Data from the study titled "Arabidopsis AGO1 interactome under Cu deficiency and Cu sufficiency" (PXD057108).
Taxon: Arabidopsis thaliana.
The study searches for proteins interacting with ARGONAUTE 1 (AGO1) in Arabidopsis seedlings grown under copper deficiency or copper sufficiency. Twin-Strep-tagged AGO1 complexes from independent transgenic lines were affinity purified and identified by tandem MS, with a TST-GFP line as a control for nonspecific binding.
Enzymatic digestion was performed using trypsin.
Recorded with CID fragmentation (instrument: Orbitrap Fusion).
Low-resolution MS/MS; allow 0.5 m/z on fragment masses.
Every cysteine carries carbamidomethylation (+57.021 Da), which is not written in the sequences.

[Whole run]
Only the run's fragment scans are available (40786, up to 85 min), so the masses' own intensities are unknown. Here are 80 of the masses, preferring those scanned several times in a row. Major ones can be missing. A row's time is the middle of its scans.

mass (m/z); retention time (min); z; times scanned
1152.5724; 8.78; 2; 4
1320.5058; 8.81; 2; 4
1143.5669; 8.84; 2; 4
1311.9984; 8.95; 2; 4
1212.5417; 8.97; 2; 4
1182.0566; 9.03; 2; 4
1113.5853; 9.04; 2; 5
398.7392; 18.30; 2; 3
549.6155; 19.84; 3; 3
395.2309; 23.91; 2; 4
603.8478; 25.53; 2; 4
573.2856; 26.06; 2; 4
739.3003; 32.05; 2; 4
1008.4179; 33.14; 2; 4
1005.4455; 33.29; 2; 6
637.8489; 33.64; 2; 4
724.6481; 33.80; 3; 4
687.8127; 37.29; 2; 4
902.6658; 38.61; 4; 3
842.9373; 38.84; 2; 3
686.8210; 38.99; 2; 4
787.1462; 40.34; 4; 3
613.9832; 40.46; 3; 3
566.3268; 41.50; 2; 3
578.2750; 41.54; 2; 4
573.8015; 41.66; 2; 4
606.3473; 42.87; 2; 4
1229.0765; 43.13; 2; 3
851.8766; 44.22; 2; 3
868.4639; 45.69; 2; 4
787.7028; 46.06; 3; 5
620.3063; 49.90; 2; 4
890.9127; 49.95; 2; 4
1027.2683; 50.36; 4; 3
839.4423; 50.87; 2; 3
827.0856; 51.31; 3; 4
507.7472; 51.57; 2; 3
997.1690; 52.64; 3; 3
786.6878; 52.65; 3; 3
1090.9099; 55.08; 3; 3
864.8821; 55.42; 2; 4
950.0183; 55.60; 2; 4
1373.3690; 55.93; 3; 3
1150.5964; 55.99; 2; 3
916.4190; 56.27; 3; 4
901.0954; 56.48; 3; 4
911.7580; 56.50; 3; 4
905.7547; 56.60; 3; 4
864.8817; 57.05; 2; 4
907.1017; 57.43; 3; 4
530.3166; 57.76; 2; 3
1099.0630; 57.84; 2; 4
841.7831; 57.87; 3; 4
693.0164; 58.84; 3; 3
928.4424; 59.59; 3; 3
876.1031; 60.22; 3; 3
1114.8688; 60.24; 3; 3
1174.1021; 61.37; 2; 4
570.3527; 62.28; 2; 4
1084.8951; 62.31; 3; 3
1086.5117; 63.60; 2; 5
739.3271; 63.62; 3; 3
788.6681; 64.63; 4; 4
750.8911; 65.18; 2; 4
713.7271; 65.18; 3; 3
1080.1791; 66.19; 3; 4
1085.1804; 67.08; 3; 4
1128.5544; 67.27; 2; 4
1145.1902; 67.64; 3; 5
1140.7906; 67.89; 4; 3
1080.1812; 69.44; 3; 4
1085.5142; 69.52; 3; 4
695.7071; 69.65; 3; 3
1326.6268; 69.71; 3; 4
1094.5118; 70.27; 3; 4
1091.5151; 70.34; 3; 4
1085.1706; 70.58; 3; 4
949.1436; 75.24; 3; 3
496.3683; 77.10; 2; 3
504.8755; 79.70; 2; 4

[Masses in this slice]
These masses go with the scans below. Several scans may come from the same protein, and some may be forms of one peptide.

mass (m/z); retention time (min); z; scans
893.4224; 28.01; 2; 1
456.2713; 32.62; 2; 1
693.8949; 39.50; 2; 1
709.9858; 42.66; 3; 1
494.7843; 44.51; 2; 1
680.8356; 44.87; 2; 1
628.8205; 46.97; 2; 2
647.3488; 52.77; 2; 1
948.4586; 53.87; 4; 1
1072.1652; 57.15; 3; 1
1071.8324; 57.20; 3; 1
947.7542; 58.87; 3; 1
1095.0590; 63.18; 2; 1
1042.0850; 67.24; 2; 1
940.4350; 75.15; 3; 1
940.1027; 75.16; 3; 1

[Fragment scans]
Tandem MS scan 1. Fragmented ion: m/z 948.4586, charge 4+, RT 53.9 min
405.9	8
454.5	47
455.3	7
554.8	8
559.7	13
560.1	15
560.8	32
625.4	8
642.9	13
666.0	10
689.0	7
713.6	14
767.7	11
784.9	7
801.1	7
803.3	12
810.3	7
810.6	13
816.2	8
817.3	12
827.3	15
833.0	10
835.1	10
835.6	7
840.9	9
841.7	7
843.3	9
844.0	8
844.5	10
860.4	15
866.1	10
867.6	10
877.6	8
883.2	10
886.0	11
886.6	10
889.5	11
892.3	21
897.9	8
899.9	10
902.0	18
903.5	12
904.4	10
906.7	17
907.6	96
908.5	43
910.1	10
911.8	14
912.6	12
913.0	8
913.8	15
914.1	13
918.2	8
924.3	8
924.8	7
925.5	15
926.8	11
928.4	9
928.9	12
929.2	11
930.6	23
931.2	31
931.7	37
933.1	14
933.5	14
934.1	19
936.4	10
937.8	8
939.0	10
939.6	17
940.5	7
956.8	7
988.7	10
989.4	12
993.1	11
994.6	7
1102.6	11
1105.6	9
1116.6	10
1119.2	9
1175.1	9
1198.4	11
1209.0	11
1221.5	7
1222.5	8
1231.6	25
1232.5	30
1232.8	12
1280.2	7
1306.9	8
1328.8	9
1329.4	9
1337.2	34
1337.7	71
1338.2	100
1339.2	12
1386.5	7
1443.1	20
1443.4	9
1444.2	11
Fragment matches: 405.9: y7^2 | 454.5: y8^2 | 713.6: y6 | 810.6: y7 | 889.5: y8-H2O | 907.6: y8 | 908.5: y8 iso1 | 924.3: b25^3 | 988.7: y18^2 | 989.4: b8 | 994.6: b27^3 | 1222.5: b22-H2O^2 | 1231.6: b22^2 | 1280.2: b23^2 | 1337.2: b24^2
Suggested sequence: SINFHLYNSPSPESEIHYSGSDPNPNPPPSLLQR
Assignment confidence: very likely, 90%
Also possible: none
Protein: cDNA-5-encoded protein (Q38810)

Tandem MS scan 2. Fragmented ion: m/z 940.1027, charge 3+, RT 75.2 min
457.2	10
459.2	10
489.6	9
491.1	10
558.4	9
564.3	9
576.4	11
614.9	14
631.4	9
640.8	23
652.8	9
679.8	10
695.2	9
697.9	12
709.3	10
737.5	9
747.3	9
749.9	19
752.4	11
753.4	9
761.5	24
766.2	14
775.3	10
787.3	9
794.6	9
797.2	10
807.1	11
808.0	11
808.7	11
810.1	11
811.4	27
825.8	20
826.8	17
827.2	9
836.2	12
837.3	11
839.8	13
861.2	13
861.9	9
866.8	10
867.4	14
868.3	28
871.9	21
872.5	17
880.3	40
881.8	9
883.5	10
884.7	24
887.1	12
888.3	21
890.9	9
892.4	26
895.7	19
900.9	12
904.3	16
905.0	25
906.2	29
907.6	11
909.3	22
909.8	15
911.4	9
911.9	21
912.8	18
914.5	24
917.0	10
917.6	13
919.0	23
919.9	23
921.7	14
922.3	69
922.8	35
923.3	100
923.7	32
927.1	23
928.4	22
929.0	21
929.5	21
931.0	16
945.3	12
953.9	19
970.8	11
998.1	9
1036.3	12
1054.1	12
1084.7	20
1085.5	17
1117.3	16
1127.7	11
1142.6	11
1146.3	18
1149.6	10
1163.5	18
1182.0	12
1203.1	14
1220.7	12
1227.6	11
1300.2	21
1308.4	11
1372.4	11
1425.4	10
Fragment matches: 761.5: b15^2 | 766.2: y6 | 868.3: b8 | 880.3: y7
Suggested sequence: DPNGQQDLGNQLLGAVNGFNNFDWNA
Assignment confidence: toss-up, 60%
Also possible: something unlisted (toss-up, 40%)
Protein: Transcriptional corepressor SEUSS (SEU, Q8W234), if the peptide is right

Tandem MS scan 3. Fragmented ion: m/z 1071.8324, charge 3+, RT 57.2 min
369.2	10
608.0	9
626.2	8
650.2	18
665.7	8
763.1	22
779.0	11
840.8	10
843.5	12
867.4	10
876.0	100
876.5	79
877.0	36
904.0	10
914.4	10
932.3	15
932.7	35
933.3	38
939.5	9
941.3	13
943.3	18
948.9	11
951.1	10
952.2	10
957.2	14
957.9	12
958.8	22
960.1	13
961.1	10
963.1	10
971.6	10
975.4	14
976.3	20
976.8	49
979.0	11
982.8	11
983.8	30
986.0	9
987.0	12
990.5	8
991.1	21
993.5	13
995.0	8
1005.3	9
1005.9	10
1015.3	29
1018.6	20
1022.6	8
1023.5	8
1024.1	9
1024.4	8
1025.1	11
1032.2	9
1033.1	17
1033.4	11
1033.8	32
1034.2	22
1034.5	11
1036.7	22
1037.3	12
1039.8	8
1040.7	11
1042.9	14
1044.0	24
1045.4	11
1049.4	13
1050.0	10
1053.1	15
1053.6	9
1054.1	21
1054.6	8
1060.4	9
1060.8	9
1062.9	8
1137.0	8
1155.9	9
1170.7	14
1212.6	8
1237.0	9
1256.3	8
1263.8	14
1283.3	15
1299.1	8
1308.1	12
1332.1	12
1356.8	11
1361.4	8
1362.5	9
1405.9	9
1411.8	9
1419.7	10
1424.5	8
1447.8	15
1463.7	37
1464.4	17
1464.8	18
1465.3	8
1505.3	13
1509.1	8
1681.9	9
Fragment matches: 650.2: y6 | 876.0: y15^2 | 932.7: y16^2 | 976.3: b9 | 1037.3: y9-H2O | 1283.3: y11 | 1463.7: b14
Suggested sequence: YQQAAQNATTDSALPELQNNCNMFVASAR
Assignment confidence: very likely, 90%
Also possible: none
Protein: Transcriptional corepressor SEUSS (SEU, Q8W234)

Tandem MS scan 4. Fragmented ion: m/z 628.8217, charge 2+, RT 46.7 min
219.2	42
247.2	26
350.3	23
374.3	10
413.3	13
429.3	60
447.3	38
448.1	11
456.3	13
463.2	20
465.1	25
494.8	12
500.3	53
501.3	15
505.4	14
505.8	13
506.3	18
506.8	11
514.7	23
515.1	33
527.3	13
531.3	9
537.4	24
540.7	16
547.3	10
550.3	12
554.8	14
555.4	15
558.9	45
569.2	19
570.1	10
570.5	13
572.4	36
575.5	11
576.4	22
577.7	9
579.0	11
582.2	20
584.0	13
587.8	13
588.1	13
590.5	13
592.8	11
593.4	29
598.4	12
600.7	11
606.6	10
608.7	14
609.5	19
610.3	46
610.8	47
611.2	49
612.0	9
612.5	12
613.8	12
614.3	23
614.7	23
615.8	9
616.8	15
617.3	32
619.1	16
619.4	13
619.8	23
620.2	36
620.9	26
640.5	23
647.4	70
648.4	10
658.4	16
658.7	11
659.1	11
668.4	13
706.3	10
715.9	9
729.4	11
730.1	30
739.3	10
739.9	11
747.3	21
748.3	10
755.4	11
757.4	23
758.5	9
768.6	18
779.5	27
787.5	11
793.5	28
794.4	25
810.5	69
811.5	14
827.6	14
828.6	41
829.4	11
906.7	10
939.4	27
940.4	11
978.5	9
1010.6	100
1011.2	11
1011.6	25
Fragment matches: 219.2: a2 | 247.2: b2 | 429.3: y4 | 447.3: b4 | 500.3: y5 | 501.3: y5 iso1 | 610.3: b5 | 620.2: precursor-H2O^2 | 647.4: y6 | 648.4: y6 iso1 | 757.4: b6 | 758.5: b6 iso1 | 793.5: y7-NH3 | 810.5: y7 | 811.5: y7 iso1 | 828.6: b7 | 939.4: y8 | 940.4: y8 iso1 | 1010.6: y9
Suggested sequence: FVAEYFAPNAK
Assignment confidence: near certain, 99%
Also possible: none
Protein: Transcriptional corepressor SEUSS (SEU, Q8W234)

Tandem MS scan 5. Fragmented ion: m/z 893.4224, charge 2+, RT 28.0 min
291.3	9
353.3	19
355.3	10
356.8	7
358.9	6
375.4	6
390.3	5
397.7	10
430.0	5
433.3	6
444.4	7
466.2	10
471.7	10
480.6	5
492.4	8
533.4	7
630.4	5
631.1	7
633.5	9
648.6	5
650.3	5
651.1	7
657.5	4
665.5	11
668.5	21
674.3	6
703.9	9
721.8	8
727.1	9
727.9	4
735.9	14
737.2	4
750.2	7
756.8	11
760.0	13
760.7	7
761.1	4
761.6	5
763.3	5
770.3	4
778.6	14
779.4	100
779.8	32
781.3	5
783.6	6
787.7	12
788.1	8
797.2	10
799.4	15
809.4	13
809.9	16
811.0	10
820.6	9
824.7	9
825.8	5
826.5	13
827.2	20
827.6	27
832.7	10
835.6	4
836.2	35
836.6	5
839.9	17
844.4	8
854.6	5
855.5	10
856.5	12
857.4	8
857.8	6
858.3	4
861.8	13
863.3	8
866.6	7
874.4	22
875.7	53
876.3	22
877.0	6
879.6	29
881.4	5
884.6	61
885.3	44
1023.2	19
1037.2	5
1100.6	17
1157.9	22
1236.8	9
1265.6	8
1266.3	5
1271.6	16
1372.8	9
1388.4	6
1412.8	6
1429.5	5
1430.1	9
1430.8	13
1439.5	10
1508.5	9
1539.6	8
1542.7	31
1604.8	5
Fragment matches: 633.5: b12^2 | 668.5: y5 | 779.4: y14^2 | 820.6: b15^2 | 866.6: y7-H2O | 1100.6: y9 | 1265.6: b12 | 1271.6: y11 | 1372.8: y12 | 1412.8: y13-NH3 | 1542.7: b14
Suggested sequence: VEKGTNGTDSEFYNPK
Assignment confidence: near certain, 99%
Also possible: none
Protein: Thylakoid lumenal 19 kDa protein, chloroplastic (At3g63540, P82658)

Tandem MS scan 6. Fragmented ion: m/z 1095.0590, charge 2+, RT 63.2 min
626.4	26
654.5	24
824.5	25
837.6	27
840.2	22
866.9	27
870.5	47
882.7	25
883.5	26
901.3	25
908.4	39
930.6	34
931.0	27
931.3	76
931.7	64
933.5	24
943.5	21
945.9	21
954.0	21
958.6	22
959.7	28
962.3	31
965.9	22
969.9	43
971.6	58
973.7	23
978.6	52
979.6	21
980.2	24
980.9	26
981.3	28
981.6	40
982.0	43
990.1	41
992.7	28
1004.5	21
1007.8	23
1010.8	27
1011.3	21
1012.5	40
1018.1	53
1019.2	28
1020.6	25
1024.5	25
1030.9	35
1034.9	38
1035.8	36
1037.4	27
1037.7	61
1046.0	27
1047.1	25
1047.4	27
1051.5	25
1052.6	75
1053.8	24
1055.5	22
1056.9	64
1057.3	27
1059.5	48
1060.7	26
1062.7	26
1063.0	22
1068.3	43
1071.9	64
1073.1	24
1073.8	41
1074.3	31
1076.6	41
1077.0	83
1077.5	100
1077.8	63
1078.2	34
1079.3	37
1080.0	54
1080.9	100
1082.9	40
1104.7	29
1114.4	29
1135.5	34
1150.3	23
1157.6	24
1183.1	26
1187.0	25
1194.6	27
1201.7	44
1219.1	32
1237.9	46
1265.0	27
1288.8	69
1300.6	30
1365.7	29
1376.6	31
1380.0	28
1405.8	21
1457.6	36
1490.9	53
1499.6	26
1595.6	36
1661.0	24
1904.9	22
Fragment matches: 883.5: b9-H2O | 1201.7: y11 | 1288.8: y12 | 1490.9: y14 | 1661.0: y16
Suggested sequence: NSTLLGLDSSSANNLAELDVR
Assignment confidence: very likely, 90%
Also possible: none
Protein: RAF-like serine/threonine-protein kinase 20 (RAF20, Q9SAJ2)

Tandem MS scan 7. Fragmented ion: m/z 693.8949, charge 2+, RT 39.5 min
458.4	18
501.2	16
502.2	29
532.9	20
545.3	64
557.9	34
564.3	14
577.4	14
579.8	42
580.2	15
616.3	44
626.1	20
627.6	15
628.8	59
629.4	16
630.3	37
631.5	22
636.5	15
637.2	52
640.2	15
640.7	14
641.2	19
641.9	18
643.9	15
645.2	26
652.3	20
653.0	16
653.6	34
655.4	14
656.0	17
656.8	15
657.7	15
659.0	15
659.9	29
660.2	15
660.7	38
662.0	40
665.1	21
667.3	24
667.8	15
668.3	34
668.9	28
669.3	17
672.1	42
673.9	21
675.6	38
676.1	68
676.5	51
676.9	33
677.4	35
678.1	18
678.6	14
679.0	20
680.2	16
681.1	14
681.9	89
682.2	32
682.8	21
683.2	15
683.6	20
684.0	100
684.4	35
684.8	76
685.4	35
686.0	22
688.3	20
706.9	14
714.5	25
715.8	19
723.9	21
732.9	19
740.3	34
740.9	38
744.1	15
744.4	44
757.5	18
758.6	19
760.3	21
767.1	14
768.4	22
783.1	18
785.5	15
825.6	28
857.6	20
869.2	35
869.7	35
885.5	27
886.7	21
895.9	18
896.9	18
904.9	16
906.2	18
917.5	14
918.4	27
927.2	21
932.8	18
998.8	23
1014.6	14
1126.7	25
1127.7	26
Fragment matches: 501.2: y4 | 502.2: b4 | 629.4: y5 | 630.3: b5 | 757.5: y6 | 885.5: y7 | 998.8: y8 | 1014.6: b8 | 1126.7: y9 | 1127.7: b9
Suggested sequence: LM(+15.99)QLQQQQLLK
Assignment confidence: near certain, 99%
Also possible: none
Protein: Transcriptional corepressor SEUSS (SEU, Q8W234)

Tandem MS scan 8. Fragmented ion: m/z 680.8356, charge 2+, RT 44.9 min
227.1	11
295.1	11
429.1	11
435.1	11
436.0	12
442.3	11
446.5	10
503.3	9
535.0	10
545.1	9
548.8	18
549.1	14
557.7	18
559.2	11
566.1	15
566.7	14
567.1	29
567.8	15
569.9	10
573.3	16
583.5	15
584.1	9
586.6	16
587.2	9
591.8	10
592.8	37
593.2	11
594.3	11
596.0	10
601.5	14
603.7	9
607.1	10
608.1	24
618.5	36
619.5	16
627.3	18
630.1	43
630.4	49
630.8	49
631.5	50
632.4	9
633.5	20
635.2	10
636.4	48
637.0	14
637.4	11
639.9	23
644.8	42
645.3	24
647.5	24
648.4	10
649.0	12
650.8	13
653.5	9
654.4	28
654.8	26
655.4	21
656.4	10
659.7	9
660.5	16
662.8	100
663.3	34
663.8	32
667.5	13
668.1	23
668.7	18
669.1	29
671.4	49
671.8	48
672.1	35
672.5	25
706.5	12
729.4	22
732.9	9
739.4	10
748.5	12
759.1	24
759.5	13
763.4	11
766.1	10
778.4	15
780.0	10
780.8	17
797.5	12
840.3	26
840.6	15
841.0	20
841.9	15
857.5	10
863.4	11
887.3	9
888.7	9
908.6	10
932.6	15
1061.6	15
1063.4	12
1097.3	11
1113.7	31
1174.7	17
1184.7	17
Fragment matches: 545.1: b5 or y5 | 671.4: precursor-H2O^2 | 759.5: y7 | 887.3: b9 or y9
Suggested sequence: KEESAGDVAETPK
Assignment confidence: toss-up, 60%
Also possible: something unlisted (toss-up, 40%)
Protein: Uncharacterized protein (AXX17_At5g53130, A0A178UJ00), if the peptide is right

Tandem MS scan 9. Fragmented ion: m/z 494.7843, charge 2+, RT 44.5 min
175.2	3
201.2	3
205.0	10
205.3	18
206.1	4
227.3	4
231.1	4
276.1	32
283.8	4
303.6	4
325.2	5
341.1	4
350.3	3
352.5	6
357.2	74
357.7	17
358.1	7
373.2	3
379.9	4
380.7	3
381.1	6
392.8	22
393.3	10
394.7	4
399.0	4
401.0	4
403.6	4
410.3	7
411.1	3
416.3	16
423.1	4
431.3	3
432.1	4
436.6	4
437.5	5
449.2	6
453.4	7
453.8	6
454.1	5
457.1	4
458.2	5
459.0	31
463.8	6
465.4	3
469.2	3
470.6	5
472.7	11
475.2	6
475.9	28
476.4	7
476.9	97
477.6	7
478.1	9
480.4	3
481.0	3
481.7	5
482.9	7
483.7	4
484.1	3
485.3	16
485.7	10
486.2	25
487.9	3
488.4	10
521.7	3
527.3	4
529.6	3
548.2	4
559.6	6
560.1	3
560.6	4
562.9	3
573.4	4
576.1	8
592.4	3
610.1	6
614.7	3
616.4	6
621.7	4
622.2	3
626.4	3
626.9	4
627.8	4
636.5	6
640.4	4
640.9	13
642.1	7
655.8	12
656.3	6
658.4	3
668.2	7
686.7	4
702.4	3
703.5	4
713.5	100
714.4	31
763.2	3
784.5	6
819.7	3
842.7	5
Fragment matches: 175.2: y1 | 205.3: b2 | 276.1: b3 | 357.2: y6^2 | 373.2: b4 | 392.8: y7^2 | 416.3: y3 | 485.7: precursor-H2O^2 | 573.4: b6 | 616.4: y5 | 713.5: y6 | 714.4: y6 iso1 | 784.5: y7
Suggested sequence: FGAPSLLQR
Assignment confidence: near certain, 99%
Also possible: none
Protein: cDNA-5-encoded protein (Q38810)

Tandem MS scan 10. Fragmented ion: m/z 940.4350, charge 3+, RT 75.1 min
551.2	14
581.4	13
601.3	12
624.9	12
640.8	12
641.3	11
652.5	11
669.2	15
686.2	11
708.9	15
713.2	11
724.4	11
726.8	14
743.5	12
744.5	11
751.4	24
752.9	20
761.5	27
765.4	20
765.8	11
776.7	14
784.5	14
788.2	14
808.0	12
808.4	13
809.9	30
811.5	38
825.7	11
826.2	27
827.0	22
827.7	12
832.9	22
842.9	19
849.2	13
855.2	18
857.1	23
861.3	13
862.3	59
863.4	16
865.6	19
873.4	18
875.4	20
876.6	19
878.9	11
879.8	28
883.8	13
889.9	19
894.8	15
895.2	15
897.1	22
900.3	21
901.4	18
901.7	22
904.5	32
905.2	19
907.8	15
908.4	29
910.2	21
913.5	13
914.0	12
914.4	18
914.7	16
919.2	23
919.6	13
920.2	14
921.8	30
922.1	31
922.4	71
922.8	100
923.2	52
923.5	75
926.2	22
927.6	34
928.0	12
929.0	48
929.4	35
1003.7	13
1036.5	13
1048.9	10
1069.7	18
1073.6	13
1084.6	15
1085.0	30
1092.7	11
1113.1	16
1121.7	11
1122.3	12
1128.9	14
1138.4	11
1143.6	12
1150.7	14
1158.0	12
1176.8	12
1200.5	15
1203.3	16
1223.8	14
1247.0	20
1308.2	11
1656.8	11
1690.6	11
Fragment matches: 641.3: b6 | 811.5: b16^2 | 897.1: b18^2 | 908.4: b9-H2O | 1085.0: b21^2 | 1158.0: b22^2
Suggested sequence: DPN(+0.98)GQQDLGNQLLGAVNGFNNFDWNA
Assignment confidence: long shot, 25%
Also possible: DPNGQ(+0.98)QDLGNQLLGAVNGFNNFDWNA (long shot, 5%); something unlisted (likely, 70%)
Protein: Transcriptional corepressor SEUSS (SEU, Q8W234), if the peptide is right

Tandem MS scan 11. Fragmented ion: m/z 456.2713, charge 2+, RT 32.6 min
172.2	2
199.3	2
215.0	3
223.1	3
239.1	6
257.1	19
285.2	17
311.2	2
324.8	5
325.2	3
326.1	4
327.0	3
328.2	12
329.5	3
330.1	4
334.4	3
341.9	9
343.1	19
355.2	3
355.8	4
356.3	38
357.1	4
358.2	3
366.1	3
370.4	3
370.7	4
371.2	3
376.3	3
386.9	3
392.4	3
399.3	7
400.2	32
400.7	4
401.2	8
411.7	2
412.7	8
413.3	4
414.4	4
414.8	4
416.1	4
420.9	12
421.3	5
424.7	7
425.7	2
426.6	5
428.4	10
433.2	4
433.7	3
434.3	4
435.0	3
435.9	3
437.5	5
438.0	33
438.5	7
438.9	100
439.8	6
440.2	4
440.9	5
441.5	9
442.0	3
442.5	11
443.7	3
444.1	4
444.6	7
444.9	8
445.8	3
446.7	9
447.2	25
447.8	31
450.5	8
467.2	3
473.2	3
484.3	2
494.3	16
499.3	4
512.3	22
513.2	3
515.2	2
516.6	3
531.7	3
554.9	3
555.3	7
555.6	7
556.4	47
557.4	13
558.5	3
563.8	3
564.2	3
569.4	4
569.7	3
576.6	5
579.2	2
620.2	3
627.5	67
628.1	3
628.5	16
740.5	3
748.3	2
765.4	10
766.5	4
Fragment matches: 257.1: a4 | 285.2: b4 | 328.2: a5 | 343.1: y3 | 356.3: b5 | 357.1: b5 iso1 | 400.2: y4 | 413.3: b6 | 447.2: precursor-H2O^2 | 494.3: b7-H2O | 512.3: b7 | 513.2: b7 iso1 | 556.4: y6 | 557.4: y6 iso1 | 569.4: b8 | 627.5: y7 | 740.5: y8 | 765.4: b10 | 766.5: b10 iso1
Suggested sequence: GGGLAGVGPVK
Assignment confidence: near certain, 99%
Also possible: none
Protein: Transcriptional corepressor SEUSS (SEU, Q8W234)

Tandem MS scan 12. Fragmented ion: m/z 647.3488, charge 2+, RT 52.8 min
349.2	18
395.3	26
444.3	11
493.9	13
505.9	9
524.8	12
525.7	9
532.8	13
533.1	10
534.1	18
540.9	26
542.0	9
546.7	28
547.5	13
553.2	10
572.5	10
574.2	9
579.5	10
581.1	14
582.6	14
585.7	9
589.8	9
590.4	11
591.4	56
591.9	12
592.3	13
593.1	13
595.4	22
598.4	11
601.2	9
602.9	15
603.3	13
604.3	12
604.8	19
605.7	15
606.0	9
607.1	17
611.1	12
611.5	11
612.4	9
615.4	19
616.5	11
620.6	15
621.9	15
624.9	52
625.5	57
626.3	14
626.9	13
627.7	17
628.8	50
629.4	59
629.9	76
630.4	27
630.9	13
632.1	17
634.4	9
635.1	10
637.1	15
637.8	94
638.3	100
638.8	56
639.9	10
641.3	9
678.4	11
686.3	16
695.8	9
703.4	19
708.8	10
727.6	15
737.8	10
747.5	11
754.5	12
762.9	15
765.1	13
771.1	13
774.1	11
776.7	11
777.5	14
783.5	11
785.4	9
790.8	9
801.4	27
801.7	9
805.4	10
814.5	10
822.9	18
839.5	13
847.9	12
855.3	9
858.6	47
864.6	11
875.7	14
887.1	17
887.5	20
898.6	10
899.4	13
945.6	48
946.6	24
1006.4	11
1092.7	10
Fragment matches: 349.2: b3 | 395.3: y3 | 591.4: y5 | 638.3: precursor-H2O^2 | 686.3: b7-NH3 | 703.4: b7 | 858.6: y8 | 899.4: b9 | 945.6: y9 | 946.6: y9 iso1 | 1092.7: y10
Suggested sequence: NSFSGPIPVTFK
Assignment confidence: near certain, 99%
Also possible: none
Protein: Leucine-rich repeat-containing N-terminal plant-type domain-containing protein (C24_LOCUS22965, A0A5S9Y7G5)

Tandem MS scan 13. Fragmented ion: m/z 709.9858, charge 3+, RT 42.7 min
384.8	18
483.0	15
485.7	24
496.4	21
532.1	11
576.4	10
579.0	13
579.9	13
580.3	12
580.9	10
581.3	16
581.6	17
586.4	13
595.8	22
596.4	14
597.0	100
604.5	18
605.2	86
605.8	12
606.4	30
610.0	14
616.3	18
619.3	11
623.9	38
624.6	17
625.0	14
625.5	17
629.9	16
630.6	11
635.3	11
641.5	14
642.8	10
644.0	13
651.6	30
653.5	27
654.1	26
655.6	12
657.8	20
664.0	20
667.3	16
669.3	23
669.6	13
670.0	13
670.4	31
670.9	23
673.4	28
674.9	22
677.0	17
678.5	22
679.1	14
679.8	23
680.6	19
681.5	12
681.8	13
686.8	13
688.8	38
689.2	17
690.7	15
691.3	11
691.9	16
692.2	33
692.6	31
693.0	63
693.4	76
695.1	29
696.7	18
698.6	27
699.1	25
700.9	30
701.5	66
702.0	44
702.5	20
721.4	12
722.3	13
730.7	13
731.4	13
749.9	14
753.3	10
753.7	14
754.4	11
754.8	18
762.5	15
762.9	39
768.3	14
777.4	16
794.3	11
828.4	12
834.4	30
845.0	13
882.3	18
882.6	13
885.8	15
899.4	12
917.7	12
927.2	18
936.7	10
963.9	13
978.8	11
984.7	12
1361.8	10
Fragment matches: 605.2: y6 | 623.9: b12^2 | 651.6: y13^2 | 669.3: b6 | 695.1: y14^2 | 730.7: y15^2 | 762.5: b15^2 | 768.3: y7 | 845.0: y18^2 | 882.3: y9
Suggested sequence: IYYGTAASAANYGGYGGNSDR
Assignment confidence: very likely, 90%
Also possible: none
Protein: Thylakoid lumenal 19 kDa protein, chloroplastic (At3g63540, P82658)

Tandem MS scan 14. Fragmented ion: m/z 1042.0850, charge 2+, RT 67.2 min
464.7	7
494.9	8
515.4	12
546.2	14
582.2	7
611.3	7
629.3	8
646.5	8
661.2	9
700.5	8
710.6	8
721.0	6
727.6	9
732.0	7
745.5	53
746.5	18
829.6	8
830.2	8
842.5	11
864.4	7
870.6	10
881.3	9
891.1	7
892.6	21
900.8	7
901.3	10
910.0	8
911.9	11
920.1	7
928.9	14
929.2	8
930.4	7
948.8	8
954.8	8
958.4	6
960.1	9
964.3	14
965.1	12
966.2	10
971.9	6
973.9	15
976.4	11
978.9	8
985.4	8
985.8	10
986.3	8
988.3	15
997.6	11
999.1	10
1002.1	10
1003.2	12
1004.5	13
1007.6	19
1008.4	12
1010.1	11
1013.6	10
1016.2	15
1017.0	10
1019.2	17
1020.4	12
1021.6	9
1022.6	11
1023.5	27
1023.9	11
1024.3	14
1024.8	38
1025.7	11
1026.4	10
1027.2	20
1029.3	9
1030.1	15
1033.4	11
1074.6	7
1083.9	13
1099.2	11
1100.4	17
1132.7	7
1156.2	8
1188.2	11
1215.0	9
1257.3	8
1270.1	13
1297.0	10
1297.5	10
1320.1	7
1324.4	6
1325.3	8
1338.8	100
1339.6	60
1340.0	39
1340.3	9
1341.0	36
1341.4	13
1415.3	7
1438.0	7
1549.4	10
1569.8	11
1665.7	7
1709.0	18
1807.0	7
Fragment matches: 515.4: y4 | 611.3: y5-NH3 | 629.3: b6-NH3 | 646.5: b6 | 745.5: b7 | 746.5: b7 iso1 | 842.5: b8 | 870.6: y7 | 900.8: y16^2 | 985.8: y18^2 | 1338.8: y12 | 1339.6: y12 iso1
Suggested sequence: IAVFSQVPAENGELIQVLR
Assignment confidence: very likely, 90%
Also possible: none
Protein: 3-isopropylmalate dehydratase (AT9943_LOCUS9297, A0A7G2EJL0)

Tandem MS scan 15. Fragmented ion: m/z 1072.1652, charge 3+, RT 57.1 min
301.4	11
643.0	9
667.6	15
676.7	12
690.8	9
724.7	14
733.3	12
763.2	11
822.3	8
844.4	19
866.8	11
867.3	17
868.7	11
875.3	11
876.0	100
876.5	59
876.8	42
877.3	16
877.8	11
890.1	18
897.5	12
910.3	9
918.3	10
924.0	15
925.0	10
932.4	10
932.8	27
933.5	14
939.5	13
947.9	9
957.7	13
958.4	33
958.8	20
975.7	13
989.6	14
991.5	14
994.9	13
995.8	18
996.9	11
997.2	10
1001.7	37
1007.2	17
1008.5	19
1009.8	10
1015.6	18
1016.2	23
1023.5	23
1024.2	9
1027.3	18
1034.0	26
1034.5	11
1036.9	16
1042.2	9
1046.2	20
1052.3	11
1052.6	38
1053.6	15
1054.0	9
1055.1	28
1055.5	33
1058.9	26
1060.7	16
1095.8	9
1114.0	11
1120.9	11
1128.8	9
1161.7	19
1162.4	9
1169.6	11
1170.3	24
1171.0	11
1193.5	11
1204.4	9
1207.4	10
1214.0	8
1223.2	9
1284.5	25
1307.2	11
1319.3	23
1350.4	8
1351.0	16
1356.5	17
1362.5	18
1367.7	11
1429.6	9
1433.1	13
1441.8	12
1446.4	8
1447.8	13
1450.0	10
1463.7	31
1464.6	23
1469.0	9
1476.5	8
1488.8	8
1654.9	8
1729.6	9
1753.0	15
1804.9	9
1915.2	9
Compared with scan 3, this peptide measures about 1.00 Da heavier. Shared peaks include scan 3's b14, y15^2 and y16^2.
Fragment matches: 643.0: y11^2 | 875.3: b8 | 876.0: y15^2 | 932.8: y16^2 | 958.4: b9-H2O | 1023.5: b19^2 | 1055.5: y9 | 1169.6: y10 | 1171.0: y21^2 | 1284.5: y11 | 1350.4: b13 | 1362.5: y25^2 | 1441.8: b26^2 | 1463.7: b14 | 1464.6: b14 iso1 | 1654.9: y14
Suggested sequence: YQQAAQNATTDSALPELQN(+0.98)NCNMFVASAR
Assignment confidence: toss-up, 60%
Also possible: YQQAAQNATTDSALPELQNN(+0.98)CNMFVASAR (long shot, 10%); something unlisted (long shot, 30%)
Protein: Transcriptional corepressor SEUSS (SEU, Q8W234), if the peptide is right

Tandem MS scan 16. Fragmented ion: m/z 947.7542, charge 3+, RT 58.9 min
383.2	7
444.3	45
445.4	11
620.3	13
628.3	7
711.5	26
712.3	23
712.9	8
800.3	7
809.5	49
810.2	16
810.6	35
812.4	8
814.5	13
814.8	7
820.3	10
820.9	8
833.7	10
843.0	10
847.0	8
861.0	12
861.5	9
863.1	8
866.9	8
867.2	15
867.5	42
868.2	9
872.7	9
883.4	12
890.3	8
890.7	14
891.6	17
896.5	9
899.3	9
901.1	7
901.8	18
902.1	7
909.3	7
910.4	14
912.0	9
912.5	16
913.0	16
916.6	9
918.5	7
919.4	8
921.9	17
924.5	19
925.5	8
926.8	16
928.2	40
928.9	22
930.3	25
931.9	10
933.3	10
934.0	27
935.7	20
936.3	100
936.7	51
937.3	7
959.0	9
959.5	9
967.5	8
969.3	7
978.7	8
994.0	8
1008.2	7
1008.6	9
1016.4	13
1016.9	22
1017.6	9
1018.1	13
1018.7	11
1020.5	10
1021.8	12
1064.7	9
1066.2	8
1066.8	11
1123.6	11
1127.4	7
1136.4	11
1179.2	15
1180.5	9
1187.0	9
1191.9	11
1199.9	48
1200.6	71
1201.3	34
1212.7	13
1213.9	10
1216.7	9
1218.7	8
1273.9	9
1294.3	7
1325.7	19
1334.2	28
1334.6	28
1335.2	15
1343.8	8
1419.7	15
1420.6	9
Fragment matches: nothing assigned
Suggested sequence: unassigned

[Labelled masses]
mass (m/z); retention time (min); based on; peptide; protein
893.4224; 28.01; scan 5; VEKGTNGTDSEFYNPK; At3g63540
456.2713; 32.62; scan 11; GGGLAGVGPVK; SEU
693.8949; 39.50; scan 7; LM(+15.99)QLQQQQLLK; SEU
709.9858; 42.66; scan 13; IYYGTAASAANYGGYGGNSDR; At3g63540
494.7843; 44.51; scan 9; FGAPSLLQR; cDNA-5-encoded protein (Q38810)
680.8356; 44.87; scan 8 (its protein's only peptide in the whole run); KEESAGDVAETPK (uncertain); Uncharacterized protein (A0A178UJ00), if the peptide is right (rests on one peptide)
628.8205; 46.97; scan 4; FVAEYFAPNAK; SEU
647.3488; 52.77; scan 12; NSFSGPIPVTFK; Leucine-rich repeat-containing N-terminal plant-type domain-containing protein (A0A5S9Y7G5)
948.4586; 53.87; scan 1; SINFHLYNSPSPESEIHYSGSDPNPNPPPSLLQR; cDNA-5-encoded protein (Q38810)
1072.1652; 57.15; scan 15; YQQAAQNATTDSALPELQN(+0.98)NCNMFVASAR (uncertain); SEU, if the peptide is right
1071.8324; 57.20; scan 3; YQQAAQNATTDSALPELQNNCNMFVASAR; SEU
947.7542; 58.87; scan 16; not assigned; -
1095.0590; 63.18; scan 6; NSTLLGLDSSSANNLAELDVR; RAF20
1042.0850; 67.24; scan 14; IAVFSQVPAENGELIQVLR; 3-isopropylmalate dehydratase (A0A7G2EJL0)
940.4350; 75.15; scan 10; DPN(+0.98)GQQDLGNQLLGAVNGFNNFDWNA (only a guess); SEU, if the peptide is right
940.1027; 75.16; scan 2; DPNGQQDLGNQLLGAVNGFNNFDWNA (uncertain); SEU, if the peptide is right

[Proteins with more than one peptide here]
- Scans 1 and 9: 2 peptides of cDNA-5-encoded protein (Q38810). These scans cover residues 74-107 and 159-167 of its 289 residues.
- Scans 3, 4, 7 and 11: 4 peptides of Transcriptional corepressor SEUSS (SEU, Q8W234). These scans cover residues 160-170, 263-273, 332-342 and 484-512 of its 877 residues. Scans 2, 10 and 15 may belong here too.
- Scans 5 and 13: 2 peptides of Thylakoid lumenal 19 kDa protein, chloroplastic (At3g63540, P82658). These scans cover residues 60-80 and 102-117 of its 229 residues.